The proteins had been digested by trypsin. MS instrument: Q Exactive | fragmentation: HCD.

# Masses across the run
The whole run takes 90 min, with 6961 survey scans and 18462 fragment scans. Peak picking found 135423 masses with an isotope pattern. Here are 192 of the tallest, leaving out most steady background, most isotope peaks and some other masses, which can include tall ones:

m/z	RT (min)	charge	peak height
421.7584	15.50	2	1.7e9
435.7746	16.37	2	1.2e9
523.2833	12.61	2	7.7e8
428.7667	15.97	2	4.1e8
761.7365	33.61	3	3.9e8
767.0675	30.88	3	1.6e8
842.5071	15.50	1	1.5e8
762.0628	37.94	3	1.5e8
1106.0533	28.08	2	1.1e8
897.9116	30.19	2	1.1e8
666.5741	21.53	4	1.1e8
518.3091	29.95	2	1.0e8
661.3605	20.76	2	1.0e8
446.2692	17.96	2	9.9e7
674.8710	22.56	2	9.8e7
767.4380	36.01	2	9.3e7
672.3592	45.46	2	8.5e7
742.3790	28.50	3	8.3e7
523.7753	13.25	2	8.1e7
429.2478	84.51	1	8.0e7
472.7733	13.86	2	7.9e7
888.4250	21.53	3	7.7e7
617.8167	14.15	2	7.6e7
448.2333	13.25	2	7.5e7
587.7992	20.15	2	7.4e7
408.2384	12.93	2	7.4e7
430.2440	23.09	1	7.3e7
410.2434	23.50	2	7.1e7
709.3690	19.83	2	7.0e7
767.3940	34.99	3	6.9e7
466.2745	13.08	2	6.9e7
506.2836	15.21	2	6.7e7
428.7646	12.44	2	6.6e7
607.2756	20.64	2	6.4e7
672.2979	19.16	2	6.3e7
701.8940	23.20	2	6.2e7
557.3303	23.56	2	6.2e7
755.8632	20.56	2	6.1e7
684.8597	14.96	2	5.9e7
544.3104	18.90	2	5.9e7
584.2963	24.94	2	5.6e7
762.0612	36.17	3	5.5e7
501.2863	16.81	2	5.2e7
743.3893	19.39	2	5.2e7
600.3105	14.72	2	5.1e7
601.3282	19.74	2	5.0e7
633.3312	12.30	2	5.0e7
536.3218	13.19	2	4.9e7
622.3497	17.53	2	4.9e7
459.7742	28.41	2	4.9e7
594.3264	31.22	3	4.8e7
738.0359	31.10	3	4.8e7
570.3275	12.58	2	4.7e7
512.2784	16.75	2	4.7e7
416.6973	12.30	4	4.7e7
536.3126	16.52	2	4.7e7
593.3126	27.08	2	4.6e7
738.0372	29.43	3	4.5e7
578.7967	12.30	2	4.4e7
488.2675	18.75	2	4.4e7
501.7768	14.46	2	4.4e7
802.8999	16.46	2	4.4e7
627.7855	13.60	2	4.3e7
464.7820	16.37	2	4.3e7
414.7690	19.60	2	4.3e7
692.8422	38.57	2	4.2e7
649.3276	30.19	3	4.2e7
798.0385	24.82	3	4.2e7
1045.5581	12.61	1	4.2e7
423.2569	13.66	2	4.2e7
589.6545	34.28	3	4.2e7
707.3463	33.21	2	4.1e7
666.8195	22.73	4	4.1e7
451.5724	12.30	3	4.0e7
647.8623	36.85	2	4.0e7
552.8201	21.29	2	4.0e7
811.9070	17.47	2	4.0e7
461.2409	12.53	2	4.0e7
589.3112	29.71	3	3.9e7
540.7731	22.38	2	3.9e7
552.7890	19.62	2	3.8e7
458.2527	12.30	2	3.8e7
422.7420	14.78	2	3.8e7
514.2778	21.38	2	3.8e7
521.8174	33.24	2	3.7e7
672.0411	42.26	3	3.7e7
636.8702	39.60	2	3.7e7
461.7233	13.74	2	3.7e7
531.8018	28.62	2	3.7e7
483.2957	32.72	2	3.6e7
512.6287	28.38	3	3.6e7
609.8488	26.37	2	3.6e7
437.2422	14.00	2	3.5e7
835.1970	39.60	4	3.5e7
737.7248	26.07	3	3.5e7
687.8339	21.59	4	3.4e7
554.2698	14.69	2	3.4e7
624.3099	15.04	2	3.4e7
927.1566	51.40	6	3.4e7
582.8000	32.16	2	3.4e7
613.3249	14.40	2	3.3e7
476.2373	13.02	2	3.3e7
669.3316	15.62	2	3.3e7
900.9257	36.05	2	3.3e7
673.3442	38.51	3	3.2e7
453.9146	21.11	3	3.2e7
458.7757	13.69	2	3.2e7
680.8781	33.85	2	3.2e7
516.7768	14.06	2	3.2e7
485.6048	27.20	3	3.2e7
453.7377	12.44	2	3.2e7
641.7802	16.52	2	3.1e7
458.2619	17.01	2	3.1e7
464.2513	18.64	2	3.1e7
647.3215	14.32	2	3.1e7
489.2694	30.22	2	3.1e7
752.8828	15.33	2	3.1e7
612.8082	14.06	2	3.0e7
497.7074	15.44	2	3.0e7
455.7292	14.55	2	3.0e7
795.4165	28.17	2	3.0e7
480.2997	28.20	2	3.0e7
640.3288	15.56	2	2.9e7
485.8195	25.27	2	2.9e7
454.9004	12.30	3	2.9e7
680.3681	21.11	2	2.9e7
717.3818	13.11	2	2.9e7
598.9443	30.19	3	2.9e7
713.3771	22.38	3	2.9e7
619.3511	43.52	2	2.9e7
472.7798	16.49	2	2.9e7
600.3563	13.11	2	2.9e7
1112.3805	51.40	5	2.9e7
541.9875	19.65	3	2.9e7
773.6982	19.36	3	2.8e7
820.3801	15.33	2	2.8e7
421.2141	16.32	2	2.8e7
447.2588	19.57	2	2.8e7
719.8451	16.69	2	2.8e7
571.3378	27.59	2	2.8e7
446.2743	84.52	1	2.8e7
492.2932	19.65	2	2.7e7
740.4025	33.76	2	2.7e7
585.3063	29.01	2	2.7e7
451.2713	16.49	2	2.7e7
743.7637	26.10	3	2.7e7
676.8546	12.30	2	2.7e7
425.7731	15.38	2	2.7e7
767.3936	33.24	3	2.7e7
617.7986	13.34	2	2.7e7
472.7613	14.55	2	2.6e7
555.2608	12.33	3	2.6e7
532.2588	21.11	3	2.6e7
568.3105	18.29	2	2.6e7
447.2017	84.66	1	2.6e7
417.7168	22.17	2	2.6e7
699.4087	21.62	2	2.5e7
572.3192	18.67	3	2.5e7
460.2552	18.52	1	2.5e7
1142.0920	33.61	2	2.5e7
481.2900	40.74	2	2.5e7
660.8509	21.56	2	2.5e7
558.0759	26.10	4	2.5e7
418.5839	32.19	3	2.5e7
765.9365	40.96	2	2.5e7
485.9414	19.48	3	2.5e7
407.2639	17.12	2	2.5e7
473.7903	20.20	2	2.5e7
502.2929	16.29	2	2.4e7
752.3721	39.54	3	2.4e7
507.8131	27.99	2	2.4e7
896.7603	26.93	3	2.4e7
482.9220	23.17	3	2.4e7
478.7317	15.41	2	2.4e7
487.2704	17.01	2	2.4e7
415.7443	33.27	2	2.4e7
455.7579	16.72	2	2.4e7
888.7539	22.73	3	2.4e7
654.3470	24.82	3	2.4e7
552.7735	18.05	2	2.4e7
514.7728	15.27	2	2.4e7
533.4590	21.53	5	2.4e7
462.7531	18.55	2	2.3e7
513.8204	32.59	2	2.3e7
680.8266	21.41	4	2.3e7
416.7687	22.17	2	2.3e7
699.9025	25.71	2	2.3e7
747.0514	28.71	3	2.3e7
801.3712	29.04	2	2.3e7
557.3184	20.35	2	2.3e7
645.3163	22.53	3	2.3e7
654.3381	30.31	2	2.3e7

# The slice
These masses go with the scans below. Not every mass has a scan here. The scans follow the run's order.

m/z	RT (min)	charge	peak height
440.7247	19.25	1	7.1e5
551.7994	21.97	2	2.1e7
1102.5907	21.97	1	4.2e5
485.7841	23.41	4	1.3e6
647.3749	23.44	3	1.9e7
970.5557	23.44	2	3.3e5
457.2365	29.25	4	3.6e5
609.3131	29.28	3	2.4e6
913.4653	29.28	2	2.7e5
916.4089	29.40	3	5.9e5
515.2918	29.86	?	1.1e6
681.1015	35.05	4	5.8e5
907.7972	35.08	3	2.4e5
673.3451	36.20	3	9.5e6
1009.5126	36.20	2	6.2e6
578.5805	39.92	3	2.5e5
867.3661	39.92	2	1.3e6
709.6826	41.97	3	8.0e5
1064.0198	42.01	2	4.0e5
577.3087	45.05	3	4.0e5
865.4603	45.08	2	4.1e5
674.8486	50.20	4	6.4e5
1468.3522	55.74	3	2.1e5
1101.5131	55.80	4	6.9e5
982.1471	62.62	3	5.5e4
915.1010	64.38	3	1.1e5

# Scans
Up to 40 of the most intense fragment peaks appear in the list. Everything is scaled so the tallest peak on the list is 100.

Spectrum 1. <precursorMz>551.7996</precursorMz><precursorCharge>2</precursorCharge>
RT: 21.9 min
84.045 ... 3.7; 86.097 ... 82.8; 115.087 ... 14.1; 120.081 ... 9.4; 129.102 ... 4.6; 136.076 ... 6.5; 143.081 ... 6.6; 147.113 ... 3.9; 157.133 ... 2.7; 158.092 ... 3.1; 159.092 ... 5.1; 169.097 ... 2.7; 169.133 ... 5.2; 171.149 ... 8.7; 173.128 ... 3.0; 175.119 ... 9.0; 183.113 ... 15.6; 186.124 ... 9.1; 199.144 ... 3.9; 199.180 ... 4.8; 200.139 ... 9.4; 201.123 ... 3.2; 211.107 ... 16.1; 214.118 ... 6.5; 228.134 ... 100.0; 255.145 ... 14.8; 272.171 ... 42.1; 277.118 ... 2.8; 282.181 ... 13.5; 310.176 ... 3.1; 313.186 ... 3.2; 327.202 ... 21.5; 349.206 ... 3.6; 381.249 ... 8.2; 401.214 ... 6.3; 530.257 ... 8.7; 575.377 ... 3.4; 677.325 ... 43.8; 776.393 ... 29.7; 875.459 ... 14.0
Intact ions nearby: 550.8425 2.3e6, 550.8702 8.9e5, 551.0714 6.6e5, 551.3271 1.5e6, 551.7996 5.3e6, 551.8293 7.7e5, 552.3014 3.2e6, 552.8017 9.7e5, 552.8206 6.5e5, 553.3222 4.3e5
Shortlist:
  LNVVFEEPR [very high, 99%]
Ions assigned: immonium E-H2O at 84.045, immonium L/I at 86.097, immonium F at 120.081, y_1-NH3 at 158.092, int VV-CO at 171.149, y_1 at 175.119, int NV-CO at 186.124, int VV at 199.144, a_2 at 200.139, b_2-NH3 at 211.107, int NV at 214.118, b_2 at 228.134, y_2-NH3 at 255.145, y_2 at 272.171, int FE at 277.118, b_3-NH3 at 310.176, int NVV at 313.186, b_3 at 327.202, y_3 at 401.214, y_4 at 530.257, y_5 at 677.325, y_6 at 776.393, y_7 at 875.459

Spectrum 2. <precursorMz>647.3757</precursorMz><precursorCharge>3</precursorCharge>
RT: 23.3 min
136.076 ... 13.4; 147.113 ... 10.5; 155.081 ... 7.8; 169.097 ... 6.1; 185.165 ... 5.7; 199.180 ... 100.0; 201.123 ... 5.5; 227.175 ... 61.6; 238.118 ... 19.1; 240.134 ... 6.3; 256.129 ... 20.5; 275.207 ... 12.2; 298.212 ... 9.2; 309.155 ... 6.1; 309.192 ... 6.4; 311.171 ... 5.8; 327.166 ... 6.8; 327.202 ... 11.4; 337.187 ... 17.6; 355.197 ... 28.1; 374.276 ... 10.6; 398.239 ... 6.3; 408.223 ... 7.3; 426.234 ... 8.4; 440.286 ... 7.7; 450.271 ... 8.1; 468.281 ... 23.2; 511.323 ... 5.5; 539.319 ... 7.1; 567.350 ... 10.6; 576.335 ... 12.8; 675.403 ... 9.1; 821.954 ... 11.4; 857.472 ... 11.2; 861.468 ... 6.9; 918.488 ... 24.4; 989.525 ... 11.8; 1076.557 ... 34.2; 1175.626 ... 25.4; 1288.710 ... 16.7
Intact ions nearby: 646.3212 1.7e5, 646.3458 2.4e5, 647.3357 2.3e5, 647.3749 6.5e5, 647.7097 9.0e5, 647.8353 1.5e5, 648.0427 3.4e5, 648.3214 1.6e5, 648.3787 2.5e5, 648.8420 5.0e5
Shortlist:
  IIAPGTVIVSAGGEVSDVKK [very high, 99%]
Ions assigned: y_1 at 147.113, int PG at 155.081, int AP at 169.097, a_2 at 199.180, int TV at 201.123, b_2 at 227.175, int PGT-H2O at 238.118, int PGT at 256.129, y_2 at 275.207, b_3 at 298.212, int APGT at 327.166, int PGTV at 355.197, y_3 at 374.276, int PGTVI at 468.281, int PGTVIV at 567.350, y_5 at 576.335, y_6 at 675.403, y_17++ at 821.954, y_18++ at 857.472, y_8 at 861.468, y_9 at 918.488, y_10 at 989.525, y_11 at 1076.557, y_12 at 1175.626, y_13 at 1288.710

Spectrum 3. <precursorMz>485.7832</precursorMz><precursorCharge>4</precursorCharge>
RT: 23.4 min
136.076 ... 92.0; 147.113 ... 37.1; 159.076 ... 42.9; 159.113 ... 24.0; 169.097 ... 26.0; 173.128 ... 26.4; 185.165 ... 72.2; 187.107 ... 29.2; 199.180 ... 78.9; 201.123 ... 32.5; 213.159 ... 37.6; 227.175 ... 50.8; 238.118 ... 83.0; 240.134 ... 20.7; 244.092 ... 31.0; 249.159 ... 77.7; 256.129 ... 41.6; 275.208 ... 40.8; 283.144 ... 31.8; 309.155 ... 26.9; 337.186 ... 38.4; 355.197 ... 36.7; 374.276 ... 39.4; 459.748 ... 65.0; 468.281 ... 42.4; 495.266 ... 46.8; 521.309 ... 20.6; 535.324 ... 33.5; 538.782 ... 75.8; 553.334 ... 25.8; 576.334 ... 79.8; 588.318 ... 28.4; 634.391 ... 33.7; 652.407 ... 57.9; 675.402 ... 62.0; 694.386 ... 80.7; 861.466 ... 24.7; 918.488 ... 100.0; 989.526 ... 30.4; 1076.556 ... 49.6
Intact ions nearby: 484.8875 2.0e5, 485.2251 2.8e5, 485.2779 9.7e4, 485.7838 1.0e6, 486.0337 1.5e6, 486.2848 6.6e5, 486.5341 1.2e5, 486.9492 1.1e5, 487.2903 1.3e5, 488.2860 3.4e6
The same neutral mass as scan 2, in a different charge state and at about the same time. Recurring here: that scan's y_2, y_3, y_5, y_6, y_8, y_9, y_10 and y_11.
Shortlist:
  IIAPGTVIVSAGGEVSDVKK [very high, 99%]
Ions assigned: y_1 at 147.113, int GT at 159.076, int VS-CO at 159.113, int AP at 169.097, int TV-CO at 173.128, int VI-CO at 185.165, int VS at 187.107, a_2 at 199.180, int TV at 201.123, int VI at 213.159, b_2 at 227.175, int PGT-H2O at 238.118, int GGE at 244.092, int PGT at 256.129, y_2 at 275.208, int PGTV at 355.197, y_3 at 374.276, y_9++ at 459.748, int PGTVI at 468.281, y_10++ at 495.266, b_6-H2O at 535.324, y_11++ at 538.782, b_6 at 553.334, y_5 at 576.334, y_12++ at 588.318, b_7-H2O at 634.391, b_7 at 652.407, y_6 at 675.402, y_14++ at 694.386, y_8 at 861.466, y_9 at 918.488, y_10 at 989.526, y_11 at 1076.556

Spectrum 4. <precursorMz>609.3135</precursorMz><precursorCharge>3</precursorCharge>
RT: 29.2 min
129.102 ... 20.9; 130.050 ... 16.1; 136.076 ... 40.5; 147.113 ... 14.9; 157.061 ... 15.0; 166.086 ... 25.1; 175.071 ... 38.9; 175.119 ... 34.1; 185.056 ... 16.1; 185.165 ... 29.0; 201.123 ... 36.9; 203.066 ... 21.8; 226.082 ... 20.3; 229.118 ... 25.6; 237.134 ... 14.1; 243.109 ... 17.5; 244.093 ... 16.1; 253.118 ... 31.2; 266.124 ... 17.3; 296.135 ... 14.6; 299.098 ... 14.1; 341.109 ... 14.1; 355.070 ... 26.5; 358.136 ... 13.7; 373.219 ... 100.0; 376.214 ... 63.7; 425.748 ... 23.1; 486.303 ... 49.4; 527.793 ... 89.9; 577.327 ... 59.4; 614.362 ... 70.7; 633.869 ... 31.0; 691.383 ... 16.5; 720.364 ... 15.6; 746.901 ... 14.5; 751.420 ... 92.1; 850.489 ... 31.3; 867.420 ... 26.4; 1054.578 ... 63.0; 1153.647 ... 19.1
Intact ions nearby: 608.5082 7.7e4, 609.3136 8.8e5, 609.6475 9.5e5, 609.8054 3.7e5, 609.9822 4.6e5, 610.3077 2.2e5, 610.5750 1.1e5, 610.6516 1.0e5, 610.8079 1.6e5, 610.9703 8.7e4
Shortlist:
  DSNQDLVGFVHQIPTR [very high, 99%]
Ions assigned: a_2 at 175.071, y_1 at 175.119, b_2-H2O at 185.056, int DL-CO at 201.123, b_2 at 203.066, int DL at 229.118, int VH at 237.134, int NQ at 243.109, int QD at 244.093, int HQ at 266.124, b_3-H2O at 299.098, int NQD at 358.136, y_3 at 373.219, y_6++ at 376.214, y_7++ at 425.748, y_4 at 486.303, y_9++ at 527.793, y_10++ at 577.327, y_5 at 614.362, y_11++ at 633.869, y_12++ at 691.383, y_13-NH3++ at 746.901, y_6 at 751.420, y_7 at 850.489, y_9 at 1054.578, y_10 at 1153.647

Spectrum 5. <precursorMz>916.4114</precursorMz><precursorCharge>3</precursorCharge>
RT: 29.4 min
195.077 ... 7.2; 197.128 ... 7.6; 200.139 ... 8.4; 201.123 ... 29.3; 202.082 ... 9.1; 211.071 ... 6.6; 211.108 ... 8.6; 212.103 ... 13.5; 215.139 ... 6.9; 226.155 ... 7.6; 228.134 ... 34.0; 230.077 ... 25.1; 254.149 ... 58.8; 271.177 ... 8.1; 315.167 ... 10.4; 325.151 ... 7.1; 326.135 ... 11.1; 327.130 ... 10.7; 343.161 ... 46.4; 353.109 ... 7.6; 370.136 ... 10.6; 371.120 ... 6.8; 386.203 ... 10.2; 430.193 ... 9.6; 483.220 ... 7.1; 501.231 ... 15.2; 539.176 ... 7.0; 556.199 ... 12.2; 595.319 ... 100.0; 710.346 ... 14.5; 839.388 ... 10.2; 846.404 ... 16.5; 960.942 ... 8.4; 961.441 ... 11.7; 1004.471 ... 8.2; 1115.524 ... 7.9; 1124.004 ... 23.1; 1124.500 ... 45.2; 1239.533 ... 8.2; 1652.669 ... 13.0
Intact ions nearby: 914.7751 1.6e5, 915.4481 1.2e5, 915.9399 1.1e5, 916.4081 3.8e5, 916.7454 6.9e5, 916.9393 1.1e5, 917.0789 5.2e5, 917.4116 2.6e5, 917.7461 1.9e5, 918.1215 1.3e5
Shortlist:
  ASINDPNDNDAFSDRYIEDGSYLR [high, 90%]
Ions assigned: int IN-CO at 200.139, int SI at 201.123, int ND-CO at 202.082, int PN at 212.103, int IN at 228.134, int ND at 230.077, b_3-H2O at 254.149, y_2-NH3 at 271.177, int SIN at 315.167, int NDP at 327.130, int IND at 343.161, b_4 at 386.203, int SIND at 430.193, b_5-H2O at 483.220, b_5 at 501.231, int PNDND at 556.199, y_5 at 595.319, y_6 at 710.346, y_7 at 839.388, y_14++ at 846.404, y_16++ at 960.942, y_16++ iso1 at 961.441, y_19++ at 1124.004, y_19++ iso1 at 1124.500

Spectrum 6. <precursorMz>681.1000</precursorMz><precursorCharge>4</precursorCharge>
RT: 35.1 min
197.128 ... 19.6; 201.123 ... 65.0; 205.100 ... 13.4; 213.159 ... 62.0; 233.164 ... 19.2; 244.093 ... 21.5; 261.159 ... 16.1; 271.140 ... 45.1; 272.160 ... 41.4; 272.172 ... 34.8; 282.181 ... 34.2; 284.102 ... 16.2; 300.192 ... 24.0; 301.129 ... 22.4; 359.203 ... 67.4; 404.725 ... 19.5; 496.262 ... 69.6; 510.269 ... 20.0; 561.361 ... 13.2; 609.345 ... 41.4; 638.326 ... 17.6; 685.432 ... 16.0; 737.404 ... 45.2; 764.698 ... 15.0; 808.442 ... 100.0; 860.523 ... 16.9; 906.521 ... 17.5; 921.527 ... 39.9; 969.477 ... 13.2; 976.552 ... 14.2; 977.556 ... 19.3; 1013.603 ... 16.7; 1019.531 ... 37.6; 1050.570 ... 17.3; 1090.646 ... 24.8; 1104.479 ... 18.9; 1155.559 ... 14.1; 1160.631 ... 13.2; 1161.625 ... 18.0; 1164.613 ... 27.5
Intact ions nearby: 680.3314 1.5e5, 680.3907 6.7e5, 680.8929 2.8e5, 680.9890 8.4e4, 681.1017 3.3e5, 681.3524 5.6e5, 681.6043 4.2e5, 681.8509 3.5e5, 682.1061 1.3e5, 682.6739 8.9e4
Shortlist:
  VISIWNAC[+57.0215]KDEIQNEIAQIHSPR [very high, 99%]
Ions assigned: int IS at 201.123, b_2 at 213.159, int NE at 244.093, y_2 at 272.172, b_3-H2O at 282.181, b_3 at 300.192, int WN at 301.129, y_3 at 359.203, y_7++ at 404.725, y_4 at 496.262, y_5 at 609.345, y_11-NH3++ at 638.326, y_6 at 737.404, y_7 at 808.442, y_8 at 921.527, y_16++ at 969.477, y_9 at 1050.570, y_10 at 1164.613

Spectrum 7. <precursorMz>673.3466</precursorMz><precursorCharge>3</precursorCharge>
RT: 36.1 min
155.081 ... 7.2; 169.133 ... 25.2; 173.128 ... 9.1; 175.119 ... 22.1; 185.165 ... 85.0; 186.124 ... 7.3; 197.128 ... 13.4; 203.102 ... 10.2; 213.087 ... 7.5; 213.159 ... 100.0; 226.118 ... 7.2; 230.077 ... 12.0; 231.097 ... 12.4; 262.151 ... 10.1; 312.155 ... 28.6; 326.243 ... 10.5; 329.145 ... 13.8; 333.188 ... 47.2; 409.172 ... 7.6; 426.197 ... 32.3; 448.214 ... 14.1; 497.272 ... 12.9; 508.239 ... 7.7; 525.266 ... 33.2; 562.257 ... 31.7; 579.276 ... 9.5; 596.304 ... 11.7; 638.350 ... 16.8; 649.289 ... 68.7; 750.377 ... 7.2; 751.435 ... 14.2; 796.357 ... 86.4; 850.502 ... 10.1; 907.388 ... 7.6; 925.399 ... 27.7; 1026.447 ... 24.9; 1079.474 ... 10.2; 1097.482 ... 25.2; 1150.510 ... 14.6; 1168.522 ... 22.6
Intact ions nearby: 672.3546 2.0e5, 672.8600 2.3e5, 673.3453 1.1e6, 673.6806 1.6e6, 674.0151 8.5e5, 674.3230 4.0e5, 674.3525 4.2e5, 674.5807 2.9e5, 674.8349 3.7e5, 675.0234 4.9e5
Shortlist:
  IVLPVDNVAATEFSNDASR [very high, 99%]
Ions assigned: int PV-CO at 169.133, y_1 at 175.119, a_2 at 185.165, int PV at 197.128, int TE-CO at 203.102, int TE-H2O at 213.087, b_2 at 213.159, int DN at 230.077, int TE at 231.097, y_2 at 262.151, int PVD at 312.155, b_3 at 326.243, int VDN at 329.145, y_3 at 333.188, int PVDN at 426.197, y_4 at 448.214, int PVDNV at 525.266, y_5 at 562.257, int PVDNVA at 596.304, y_6 at 649.289, b_7 at 751.435, y_7 at 796.357, b_8 at 850.502, y_8-H2O at 907.388, y_8 at 925.399, y_9 at 1026.447, y_10-H2O at 1079.474, y_10 at 1097.482, y_11-H2O at 1150.510, y_11 at 1168.522

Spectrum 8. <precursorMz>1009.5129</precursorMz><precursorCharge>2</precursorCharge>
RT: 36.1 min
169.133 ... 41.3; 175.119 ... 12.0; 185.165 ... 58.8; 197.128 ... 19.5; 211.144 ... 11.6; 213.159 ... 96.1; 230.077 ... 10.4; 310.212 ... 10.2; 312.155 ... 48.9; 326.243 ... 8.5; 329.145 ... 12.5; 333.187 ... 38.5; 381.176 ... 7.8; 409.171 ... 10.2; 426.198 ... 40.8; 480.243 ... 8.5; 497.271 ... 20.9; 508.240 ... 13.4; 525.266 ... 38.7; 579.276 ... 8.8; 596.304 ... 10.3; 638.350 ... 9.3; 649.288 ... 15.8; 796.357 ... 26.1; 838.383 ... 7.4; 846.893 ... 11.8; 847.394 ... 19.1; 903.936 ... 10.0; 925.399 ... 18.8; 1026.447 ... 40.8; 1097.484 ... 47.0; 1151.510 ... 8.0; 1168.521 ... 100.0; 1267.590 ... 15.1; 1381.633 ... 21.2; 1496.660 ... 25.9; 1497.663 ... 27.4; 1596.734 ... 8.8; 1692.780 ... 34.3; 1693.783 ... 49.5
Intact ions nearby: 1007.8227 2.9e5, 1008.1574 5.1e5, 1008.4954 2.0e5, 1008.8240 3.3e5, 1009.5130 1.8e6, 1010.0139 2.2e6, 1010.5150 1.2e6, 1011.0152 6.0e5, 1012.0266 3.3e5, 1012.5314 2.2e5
The same neutral mass as scan 7, at another charge and at about the same time. Shared peaks include scan 7's y_1, y_3, y_6, y_7, y_8, y_9, y_10 and y_11.
Shortlist:
  IVLPVDNVAATEFSNDASR [very high, 99%]
Ions assigned: int PV-CO at 169.133, y_1 at 175.119, a_2 at 185.165, int PV at 197.128, int LP at 211.144, b_2 at 213.159, int DN at 230.077, int VLP at 310.212, int PVD at 312.155, b_3 at 326.243, int VDN at 329.145, y_3 at 333.187, int PVDN at 426.198, int PVDNV at 525.266, int PVDNVA at 596.304, y_6 at 649.288, y_7 at 796.357, y_16-NH3++ at 838.383, y_16++ at 846.893, y_16++ iso1 at 847.394, y_8 at 925.399, y_9 at 1026.447, y_10 at 1097.484, y_11 at 1168.521, y_12 at 1267.590, y_13 at 1381.633, y_14 at 1496.660, y_14 iso1 at 1497.663, y_16 at 1692.780, y_16 iso1 at 1693.783

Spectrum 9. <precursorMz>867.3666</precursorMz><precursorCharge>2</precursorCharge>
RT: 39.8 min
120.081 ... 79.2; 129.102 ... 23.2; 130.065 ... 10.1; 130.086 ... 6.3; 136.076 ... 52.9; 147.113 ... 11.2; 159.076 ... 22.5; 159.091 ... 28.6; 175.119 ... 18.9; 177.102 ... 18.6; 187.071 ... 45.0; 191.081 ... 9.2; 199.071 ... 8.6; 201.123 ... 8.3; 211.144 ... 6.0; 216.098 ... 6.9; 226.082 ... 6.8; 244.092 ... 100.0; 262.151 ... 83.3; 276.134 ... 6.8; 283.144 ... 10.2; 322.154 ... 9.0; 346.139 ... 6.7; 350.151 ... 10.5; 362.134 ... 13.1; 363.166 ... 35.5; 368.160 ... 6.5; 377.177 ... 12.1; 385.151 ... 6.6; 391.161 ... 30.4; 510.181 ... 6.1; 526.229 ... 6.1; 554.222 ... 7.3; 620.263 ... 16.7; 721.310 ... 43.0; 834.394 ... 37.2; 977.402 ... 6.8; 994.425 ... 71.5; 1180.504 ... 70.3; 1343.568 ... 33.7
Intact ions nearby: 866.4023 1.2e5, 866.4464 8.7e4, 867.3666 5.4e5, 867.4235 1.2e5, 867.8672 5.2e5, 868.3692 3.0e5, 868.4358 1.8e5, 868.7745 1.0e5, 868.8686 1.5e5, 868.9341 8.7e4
Shortlist:
  DAGFYWC[+57.0215]LTNEDSR [very high, 99%]
Ions assigned: immonium F at 120.081, immonium Y at 136.076, a_2 at 159.076, immonium W at 159.091, y_1 at 175.119, b_2 at 187.071, a_3 at 216.098, b_3-H2O at 226.082, b_3 at 244.092, y_2 at 262.151, int AGF at 276.134, int YW-CO at 322.154, int YW at 350.151, a_4 at 363.166, int GFY at 368.160, y_3 at 377.177, b_4 at 391.161, int YWC[+57.0215] at 510.181, a_5 at 526.229, b_5 at 554.222, y_5 at 620.263, y_6 at 721.310, y_7 at 834.394, y_8-NH3 at 977.402, y_8 at 994.425, y_9 at 1180.504, y_10 at 1343.568

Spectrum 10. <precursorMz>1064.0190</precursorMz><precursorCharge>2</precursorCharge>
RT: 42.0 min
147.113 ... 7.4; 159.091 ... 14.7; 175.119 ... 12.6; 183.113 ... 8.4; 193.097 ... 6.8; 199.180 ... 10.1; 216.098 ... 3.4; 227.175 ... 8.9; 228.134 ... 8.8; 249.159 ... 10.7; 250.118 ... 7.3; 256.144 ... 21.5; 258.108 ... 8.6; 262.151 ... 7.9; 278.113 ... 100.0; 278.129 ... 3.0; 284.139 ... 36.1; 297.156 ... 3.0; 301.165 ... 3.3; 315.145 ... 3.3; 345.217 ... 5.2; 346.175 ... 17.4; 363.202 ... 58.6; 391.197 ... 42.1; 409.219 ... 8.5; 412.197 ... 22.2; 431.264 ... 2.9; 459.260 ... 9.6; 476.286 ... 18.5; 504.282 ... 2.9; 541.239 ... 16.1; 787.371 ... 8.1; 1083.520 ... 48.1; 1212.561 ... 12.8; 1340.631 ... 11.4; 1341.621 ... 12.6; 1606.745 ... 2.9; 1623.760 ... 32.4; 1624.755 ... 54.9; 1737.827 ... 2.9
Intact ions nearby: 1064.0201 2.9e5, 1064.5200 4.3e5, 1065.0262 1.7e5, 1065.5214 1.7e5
Shortlist:
  GGYILPWQEPAQNTYFSR [very high, 99%]
Ions assigned: immonium W at 159.091, y_1 at 175.119, int IL-CO at 199.180, int NT at 216.098, int IL at 227.175, a_3 at 250.118, int PW-CO at 256.144, int QE at 258.108, y_2 at 262.151, b_3 at 278.113, int PW at 284.139, int PAQ at 297.156, int WQ at 315.145, a_4 at 363.202, b_4 at 391.197, y_3 at 409.219, int PWQ at 412.197, a_5 at 476.286, b_5 at 504.282, int PWQE at 541.239, y_6 at 787.371, y_9 at 1083.520, y_10 at 1212.561, y_11 at 1340.631, y_13 at 1623.760, y_13 iso1 at 1624.755

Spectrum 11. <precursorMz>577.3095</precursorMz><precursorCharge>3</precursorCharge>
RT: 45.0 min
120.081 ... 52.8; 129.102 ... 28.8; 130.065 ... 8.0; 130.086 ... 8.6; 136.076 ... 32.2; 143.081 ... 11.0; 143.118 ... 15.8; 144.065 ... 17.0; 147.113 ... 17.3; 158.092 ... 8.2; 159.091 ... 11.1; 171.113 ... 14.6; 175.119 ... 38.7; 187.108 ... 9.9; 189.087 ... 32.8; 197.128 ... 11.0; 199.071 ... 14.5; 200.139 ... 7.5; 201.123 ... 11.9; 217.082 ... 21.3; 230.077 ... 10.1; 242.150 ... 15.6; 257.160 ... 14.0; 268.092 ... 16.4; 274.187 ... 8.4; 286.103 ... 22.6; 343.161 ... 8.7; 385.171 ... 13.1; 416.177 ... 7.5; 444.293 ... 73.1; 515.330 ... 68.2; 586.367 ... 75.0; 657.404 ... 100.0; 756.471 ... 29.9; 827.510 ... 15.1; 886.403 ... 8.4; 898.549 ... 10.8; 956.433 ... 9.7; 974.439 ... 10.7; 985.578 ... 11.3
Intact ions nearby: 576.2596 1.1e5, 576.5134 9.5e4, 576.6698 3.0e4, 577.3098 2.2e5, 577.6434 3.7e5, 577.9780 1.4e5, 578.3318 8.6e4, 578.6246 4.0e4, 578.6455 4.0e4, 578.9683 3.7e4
Shortlist:
  DTSVNDLSAAVAAAGIVR [very high, 99%]
Ions assigned: int AA at 143.081, int AV-CO at 143.118, y_1-NH3 at 158.092, int AV at 171.113, y_1 at 175.119, int SV at 187.108, a_2 at 189.087, b_2-H2O at 199.071, int LS at 201.123, b_2 at 217.082, int ND at 230.077, int AAV at 242.150, y_2-NH3 at 257.160, y_2 at 274.187, b_3-H2O at 286.103, int NDL at 343.161, b_4-H2O at 385.171, int SVND at 416.177, y_4 at 444.293, y_5 at 515.330, y_6 at 586.367, y_7 at 657.404, y_8 at 756.471, y_9 at 827.510, y_10 at 898.549, b_10-H2O at 956.433, b_10 at 974.439, y_11 at 985.578

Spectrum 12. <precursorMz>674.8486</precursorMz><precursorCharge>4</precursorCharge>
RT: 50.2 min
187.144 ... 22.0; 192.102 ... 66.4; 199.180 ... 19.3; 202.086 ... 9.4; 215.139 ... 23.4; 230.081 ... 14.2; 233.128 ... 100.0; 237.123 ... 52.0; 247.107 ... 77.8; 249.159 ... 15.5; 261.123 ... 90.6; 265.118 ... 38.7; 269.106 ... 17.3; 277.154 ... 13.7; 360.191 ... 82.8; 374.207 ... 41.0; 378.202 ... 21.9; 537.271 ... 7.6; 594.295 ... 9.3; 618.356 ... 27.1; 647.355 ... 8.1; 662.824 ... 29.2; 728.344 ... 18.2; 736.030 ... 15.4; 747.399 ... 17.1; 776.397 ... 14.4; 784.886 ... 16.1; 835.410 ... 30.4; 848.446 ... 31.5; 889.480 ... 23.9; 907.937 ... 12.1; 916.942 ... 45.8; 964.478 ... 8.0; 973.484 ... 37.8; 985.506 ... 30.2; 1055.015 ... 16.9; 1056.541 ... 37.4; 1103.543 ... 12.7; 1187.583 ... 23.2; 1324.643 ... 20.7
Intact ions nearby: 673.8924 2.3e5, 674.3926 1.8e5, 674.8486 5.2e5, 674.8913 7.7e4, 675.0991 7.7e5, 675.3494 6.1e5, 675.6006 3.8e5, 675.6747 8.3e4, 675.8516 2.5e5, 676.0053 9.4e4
Shortlist:
  YTLLPYLYTLMHMAHTEGSTVVR [very high, 99%]
Ions assigned: int TL-CO at 187.144, int TL at 215.139, int PY-CO at 233.128, a_2 at 237.123, b_2-H2O at 247.107, int YL-CO at 249.159, int PY at 261.123, b_2 at 265.118, int MH at 269.106, int YL at 277.154, b_3-H2O at 360.191, y_7++ at 374.207, b_3 at 378.202, int PYLY at 537.271, y_11++ at 594.295, y_6 at 618.356, y_12++ at 662.824, y_13++ at 728.344, y_19+++ at 736.030, y_7 at 747.399, y_14++ at 784.886, y_15++ at 835.410, y_8 at 848.446, y_16-H2O++ at 907.937, y_16++ at 916.942, y_17-H2O++ at 964.478, y_17++ at 973.484, y_9 at 985.506, y_18++ at 1055.015, y_10 at 1056.541, y_19++ at 1103.543, y_11 at 1187.583, y_12 at 1324.643

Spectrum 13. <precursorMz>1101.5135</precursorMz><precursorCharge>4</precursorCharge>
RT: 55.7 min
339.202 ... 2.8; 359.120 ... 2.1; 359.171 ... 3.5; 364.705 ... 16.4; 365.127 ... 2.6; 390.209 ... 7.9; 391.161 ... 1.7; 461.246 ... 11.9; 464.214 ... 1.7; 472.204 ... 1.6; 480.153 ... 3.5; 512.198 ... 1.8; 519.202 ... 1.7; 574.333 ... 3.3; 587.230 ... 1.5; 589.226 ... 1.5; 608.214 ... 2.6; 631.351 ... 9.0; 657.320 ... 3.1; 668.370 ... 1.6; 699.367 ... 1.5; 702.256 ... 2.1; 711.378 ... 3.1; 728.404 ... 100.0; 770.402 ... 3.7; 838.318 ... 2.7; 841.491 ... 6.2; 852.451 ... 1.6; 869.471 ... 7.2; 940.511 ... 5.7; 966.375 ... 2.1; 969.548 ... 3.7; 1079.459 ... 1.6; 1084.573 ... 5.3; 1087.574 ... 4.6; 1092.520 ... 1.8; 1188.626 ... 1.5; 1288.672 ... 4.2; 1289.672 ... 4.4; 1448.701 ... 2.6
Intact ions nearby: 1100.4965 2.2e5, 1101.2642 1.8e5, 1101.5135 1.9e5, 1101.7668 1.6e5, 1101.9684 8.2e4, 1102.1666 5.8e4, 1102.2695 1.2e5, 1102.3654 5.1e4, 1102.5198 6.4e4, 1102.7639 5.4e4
Shortlist:
  VLKDENAVAFTTNFDDLGDADIDDPNFC[+57.0215]GFDQIPGLASQR with an M+2 precursor [low, 60%]
  VLKDENAVAFTTN[+0.9840]FDDLGDADIDDPNFC[+57.0215]GFDQIPGLASQR with an M+1 precursor [very low, 15%]
  VLKDENAVAFTTNFDDLGDADIDDPN[+0.9840]FC[+57.0215]GFDQIPGLASQR with an M+1 precursor [very low, 15%]
The 1 Da shift has two readings: isotope or deamidation.
Ions assigned, taking the likeliest candidate: int QIP at 339.202, int DEN at 359.120, int PNF at 359.171, y_7++ at 364.705, int FC[+57.0215]G at 365.127, y_3 at 390.209, int FDQ at 391.161, y_4 at 461.246, int FTTN at 464.214, int C[+57.0215]GFD at 480.153, int FC[+57.0215]GF at 512.198, int PNFC[+57.0215] at 519.202, y_5 at 574.333, y_6 at 631.351, b_6 at 699.367, y_7-NH3 at 711.378, y_7 at 728.404, b_7 at 770.402, y_8 at 841.491, b_8-NH3 at 852.451, b_8 at 869.471, b_9 at 940.511, y_9 at 969.548, y_10 at 1084.573, b_10 at 1087.574, b_11 at 1188.626, y_12 at 1288.672, b_12 at 1289.672, y_13 at 1448.701

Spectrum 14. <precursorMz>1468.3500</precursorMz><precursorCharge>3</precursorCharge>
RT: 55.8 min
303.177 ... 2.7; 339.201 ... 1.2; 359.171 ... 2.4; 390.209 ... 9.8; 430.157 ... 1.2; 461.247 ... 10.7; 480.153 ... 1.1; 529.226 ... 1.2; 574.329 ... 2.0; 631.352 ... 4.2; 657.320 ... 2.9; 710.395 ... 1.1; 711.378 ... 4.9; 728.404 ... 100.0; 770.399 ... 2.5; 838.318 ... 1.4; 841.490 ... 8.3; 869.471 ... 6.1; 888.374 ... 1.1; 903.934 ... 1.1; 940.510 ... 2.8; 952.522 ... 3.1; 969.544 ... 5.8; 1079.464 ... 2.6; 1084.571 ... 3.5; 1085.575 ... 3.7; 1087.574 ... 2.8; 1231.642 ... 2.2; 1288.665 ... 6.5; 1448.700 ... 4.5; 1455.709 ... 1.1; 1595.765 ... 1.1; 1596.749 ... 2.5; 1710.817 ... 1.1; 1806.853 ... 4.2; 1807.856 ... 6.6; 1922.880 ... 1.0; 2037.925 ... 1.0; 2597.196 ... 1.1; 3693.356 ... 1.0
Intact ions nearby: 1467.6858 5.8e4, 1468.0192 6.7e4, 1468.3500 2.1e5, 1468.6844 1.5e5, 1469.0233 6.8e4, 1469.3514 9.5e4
Shortlist:
  VLKDENAVAFTTNFDDLGDADIDDPNFC[+57.0215]GFDQIPGLASQR with an M+2 precursor [moderate, 70%]
  VLKDENAVAFTTN[+0.9840]FDDLGDADIDDPNFC[+57.0215]GFDQIPGLASQR with an M+1 precursor [very low, 10%]
  VLKDENAVAFTTNFDDLGDADIDDPN[+0.9840]FC[+57.0215]GFDQIPGLASQR with an M+1 precursor [very low, 10%]
The 1 Da shift has two readings: isotope or deamidation.
Ions assigned, taking the likeliest candidate: y_2 at 303.177, int QIP at 339.201, int PNF at 359.171, y_3 at 390.209, int DENA at 430.157, y_4 at 461.247, int C[+57.0215]GFD at 480.153, y_5 at 574.329, y_6 at 631.352, y_7-H2O at 710.395, y_7-NH3 at 711.378, y_7 at 728.404, b_7 at 770.399, y_8 at 841.490, b_8 at 869.471, y_16++ at 903.934, b_9 at 940.510, y_9-NH3 at 952.522, y_9 at 969.544, y_10 at 1084.571, y_10 iso1 at 1085.575, b_10 at 1087.574, y_11 at 1231.642, y_12 at 1288.665, y_13 at 1448.700, y_14 at 1595.765, y_16 at 1806.853, y_16 iso1 at 1807.856

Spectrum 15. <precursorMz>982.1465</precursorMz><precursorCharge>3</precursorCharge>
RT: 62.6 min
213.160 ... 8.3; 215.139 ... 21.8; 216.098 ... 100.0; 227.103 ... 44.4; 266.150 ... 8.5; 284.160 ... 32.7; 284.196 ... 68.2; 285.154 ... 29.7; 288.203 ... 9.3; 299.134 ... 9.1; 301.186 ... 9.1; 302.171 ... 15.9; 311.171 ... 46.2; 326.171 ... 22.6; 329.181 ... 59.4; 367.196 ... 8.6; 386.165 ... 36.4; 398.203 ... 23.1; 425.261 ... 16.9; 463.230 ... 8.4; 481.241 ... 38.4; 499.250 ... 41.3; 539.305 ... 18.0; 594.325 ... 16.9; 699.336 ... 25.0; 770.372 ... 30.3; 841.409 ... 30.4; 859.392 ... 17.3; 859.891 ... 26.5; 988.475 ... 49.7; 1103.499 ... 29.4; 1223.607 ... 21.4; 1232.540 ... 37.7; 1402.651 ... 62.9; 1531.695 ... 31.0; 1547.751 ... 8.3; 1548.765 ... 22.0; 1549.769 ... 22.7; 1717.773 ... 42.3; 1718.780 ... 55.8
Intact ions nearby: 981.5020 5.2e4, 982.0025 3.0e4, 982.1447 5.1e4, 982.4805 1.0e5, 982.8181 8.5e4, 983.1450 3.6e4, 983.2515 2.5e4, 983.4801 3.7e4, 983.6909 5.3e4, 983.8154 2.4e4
Shortlist:
  NTLSTIVDVNGIWEGIEDFAAC[+57.0215]NHLR [very high, 99%]
Ions assigned: int IV at 213.160, int TL at 215.139, b_2 at 216.098, int TLS-H2O at 284.160, int NGI at 285.154, y_2 at 288.203, a_3 at 301.186, int TLS at 302.171, b_3-H2O at 311.171, b_3 at 329.181, int DVNG at 386.165, b_4-H2O at 398.203, y_3 at 425.261, b_5-H2O at 499.250, y_4 at 539.305, y_5 at 699.336, y_6 at 770.372, y_7 at 841.409, y_14++ at 859.392, y_14++ iso1 at 859.891, y_8 at 988.475, y_9 at 1103.499, y_10 at 1232.540, y_12 at 1402.651, y_13 at 1531.695, y_14 at 1717.773, y_14 iso1 at 1718.780

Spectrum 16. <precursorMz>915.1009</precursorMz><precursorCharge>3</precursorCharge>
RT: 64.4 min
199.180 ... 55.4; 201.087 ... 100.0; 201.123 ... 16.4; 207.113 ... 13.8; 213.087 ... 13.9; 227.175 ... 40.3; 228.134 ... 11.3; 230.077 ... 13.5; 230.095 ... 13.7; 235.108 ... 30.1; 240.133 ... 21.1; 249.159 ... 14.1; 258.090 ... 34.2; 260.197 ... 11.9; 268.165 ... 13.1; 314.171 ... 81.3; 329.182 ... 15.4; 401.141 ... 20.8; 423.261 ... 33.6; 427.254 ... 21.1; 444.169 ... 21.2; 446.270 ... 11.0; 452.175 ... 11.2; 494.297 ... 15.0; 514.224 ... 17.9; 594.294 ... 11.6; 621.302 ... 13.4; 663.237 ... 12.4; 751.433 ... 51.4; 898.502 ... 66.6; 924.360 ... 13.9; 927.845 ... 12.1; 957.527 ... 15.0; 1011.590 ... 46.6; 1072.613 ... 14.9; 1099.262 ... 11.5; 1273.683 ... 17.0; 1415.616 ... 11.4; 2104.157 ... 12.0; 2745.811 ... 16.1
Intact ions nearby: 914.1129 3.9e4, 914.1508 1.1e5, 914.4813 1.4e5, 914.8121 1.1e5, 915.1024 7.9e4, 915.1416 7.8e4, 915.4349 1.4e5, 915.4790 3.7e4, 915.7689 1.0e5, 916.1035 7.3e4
Shortlist:
  GNNDIGGGFNDDPC[+57.0215]WLIFGTVAYIK [high, 90%]
Ions assigned: int IGG at 228.134, y_2 at 260.197, int GTVA at 329.182, b_4 at 401.141, y_3 at 423.261, int PC[+57.0215]W at 444.169, y_4 at 494.297, b_5 at 514.224, y_7 at 751.433, y_8 at 898.502, y_9 at 1011.590

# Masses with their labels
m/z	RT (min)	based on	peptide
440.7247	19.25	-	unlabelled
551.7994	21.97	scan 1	LNVVFEEPR
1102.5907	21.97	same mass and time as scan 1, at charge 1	LNVVFEEPR
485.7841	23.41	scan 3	IIAPGTVIVSAGGEVSDVKK
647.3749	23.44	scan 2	IIAPGTVIVSAGGEVSDVKK
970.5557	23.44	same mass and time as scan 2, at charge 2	IIAPGTVIVSAGGEVSDVKK
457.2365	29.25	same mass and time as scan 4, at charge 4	DSNQDLVGFVHQIPTR
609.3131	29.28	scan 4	DSNQDLVGFVHQIPTR
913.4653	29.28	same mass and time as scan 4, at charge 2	DSNQDLVGFVHQIPTR
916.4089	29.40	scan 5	ASINDPNDNDAFSDRYIEDGSYLR
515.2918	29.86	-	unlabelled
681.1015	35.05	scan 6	VISIWNAC[+57.0215]KDEIQNEIAQIHSPR
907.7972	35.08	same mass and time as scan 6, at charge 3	VISIWNAC[+57.0215]KDEIQNEIAQIHSPR
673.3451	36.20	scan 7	IVLPVDNVAATEFSNDASR
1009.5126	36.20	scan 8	IVLPVDNVAATEFSNDASR
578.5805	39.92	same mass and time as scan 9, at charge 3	DAGFYWC[+57.0215]LTNEDSR
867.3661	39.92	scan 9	DAGFYWC[+57.0215]LTNEDSR
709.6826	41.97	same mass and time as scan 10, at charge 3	GGYILPWQEPAQNTYFSR
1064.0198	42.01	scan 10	GGYILPWQEPAQNTYFSR
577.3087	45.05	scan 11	DTSVNDLSAAVAAAGIVR
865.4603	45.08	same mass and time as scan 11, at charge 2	DTSVNDLSAAVAAAGIVR
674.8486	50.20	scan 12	YTLLPYLYTLMHMAHTEGSTVVR
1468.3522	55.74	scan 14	VLKDENAVAFTTNFDDLGDADIDDPNFC[+57.0215]GFDQIPGLASQR with an M+2 precursor (uncertain)
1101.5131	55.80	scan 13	VLKDENAVAFTTNFDDLGDADIDDPNFC[+57.0215]GFDQIPGLASQR with an M+2 precursor (uncertain)
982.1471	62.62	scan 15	NTLSTIVDVNGIWEGIEDFAAC[+57.0215]NHLR
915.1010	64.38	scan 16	GNNDIGGGFNDDPC[+57.0215]WLIFGTVAYIK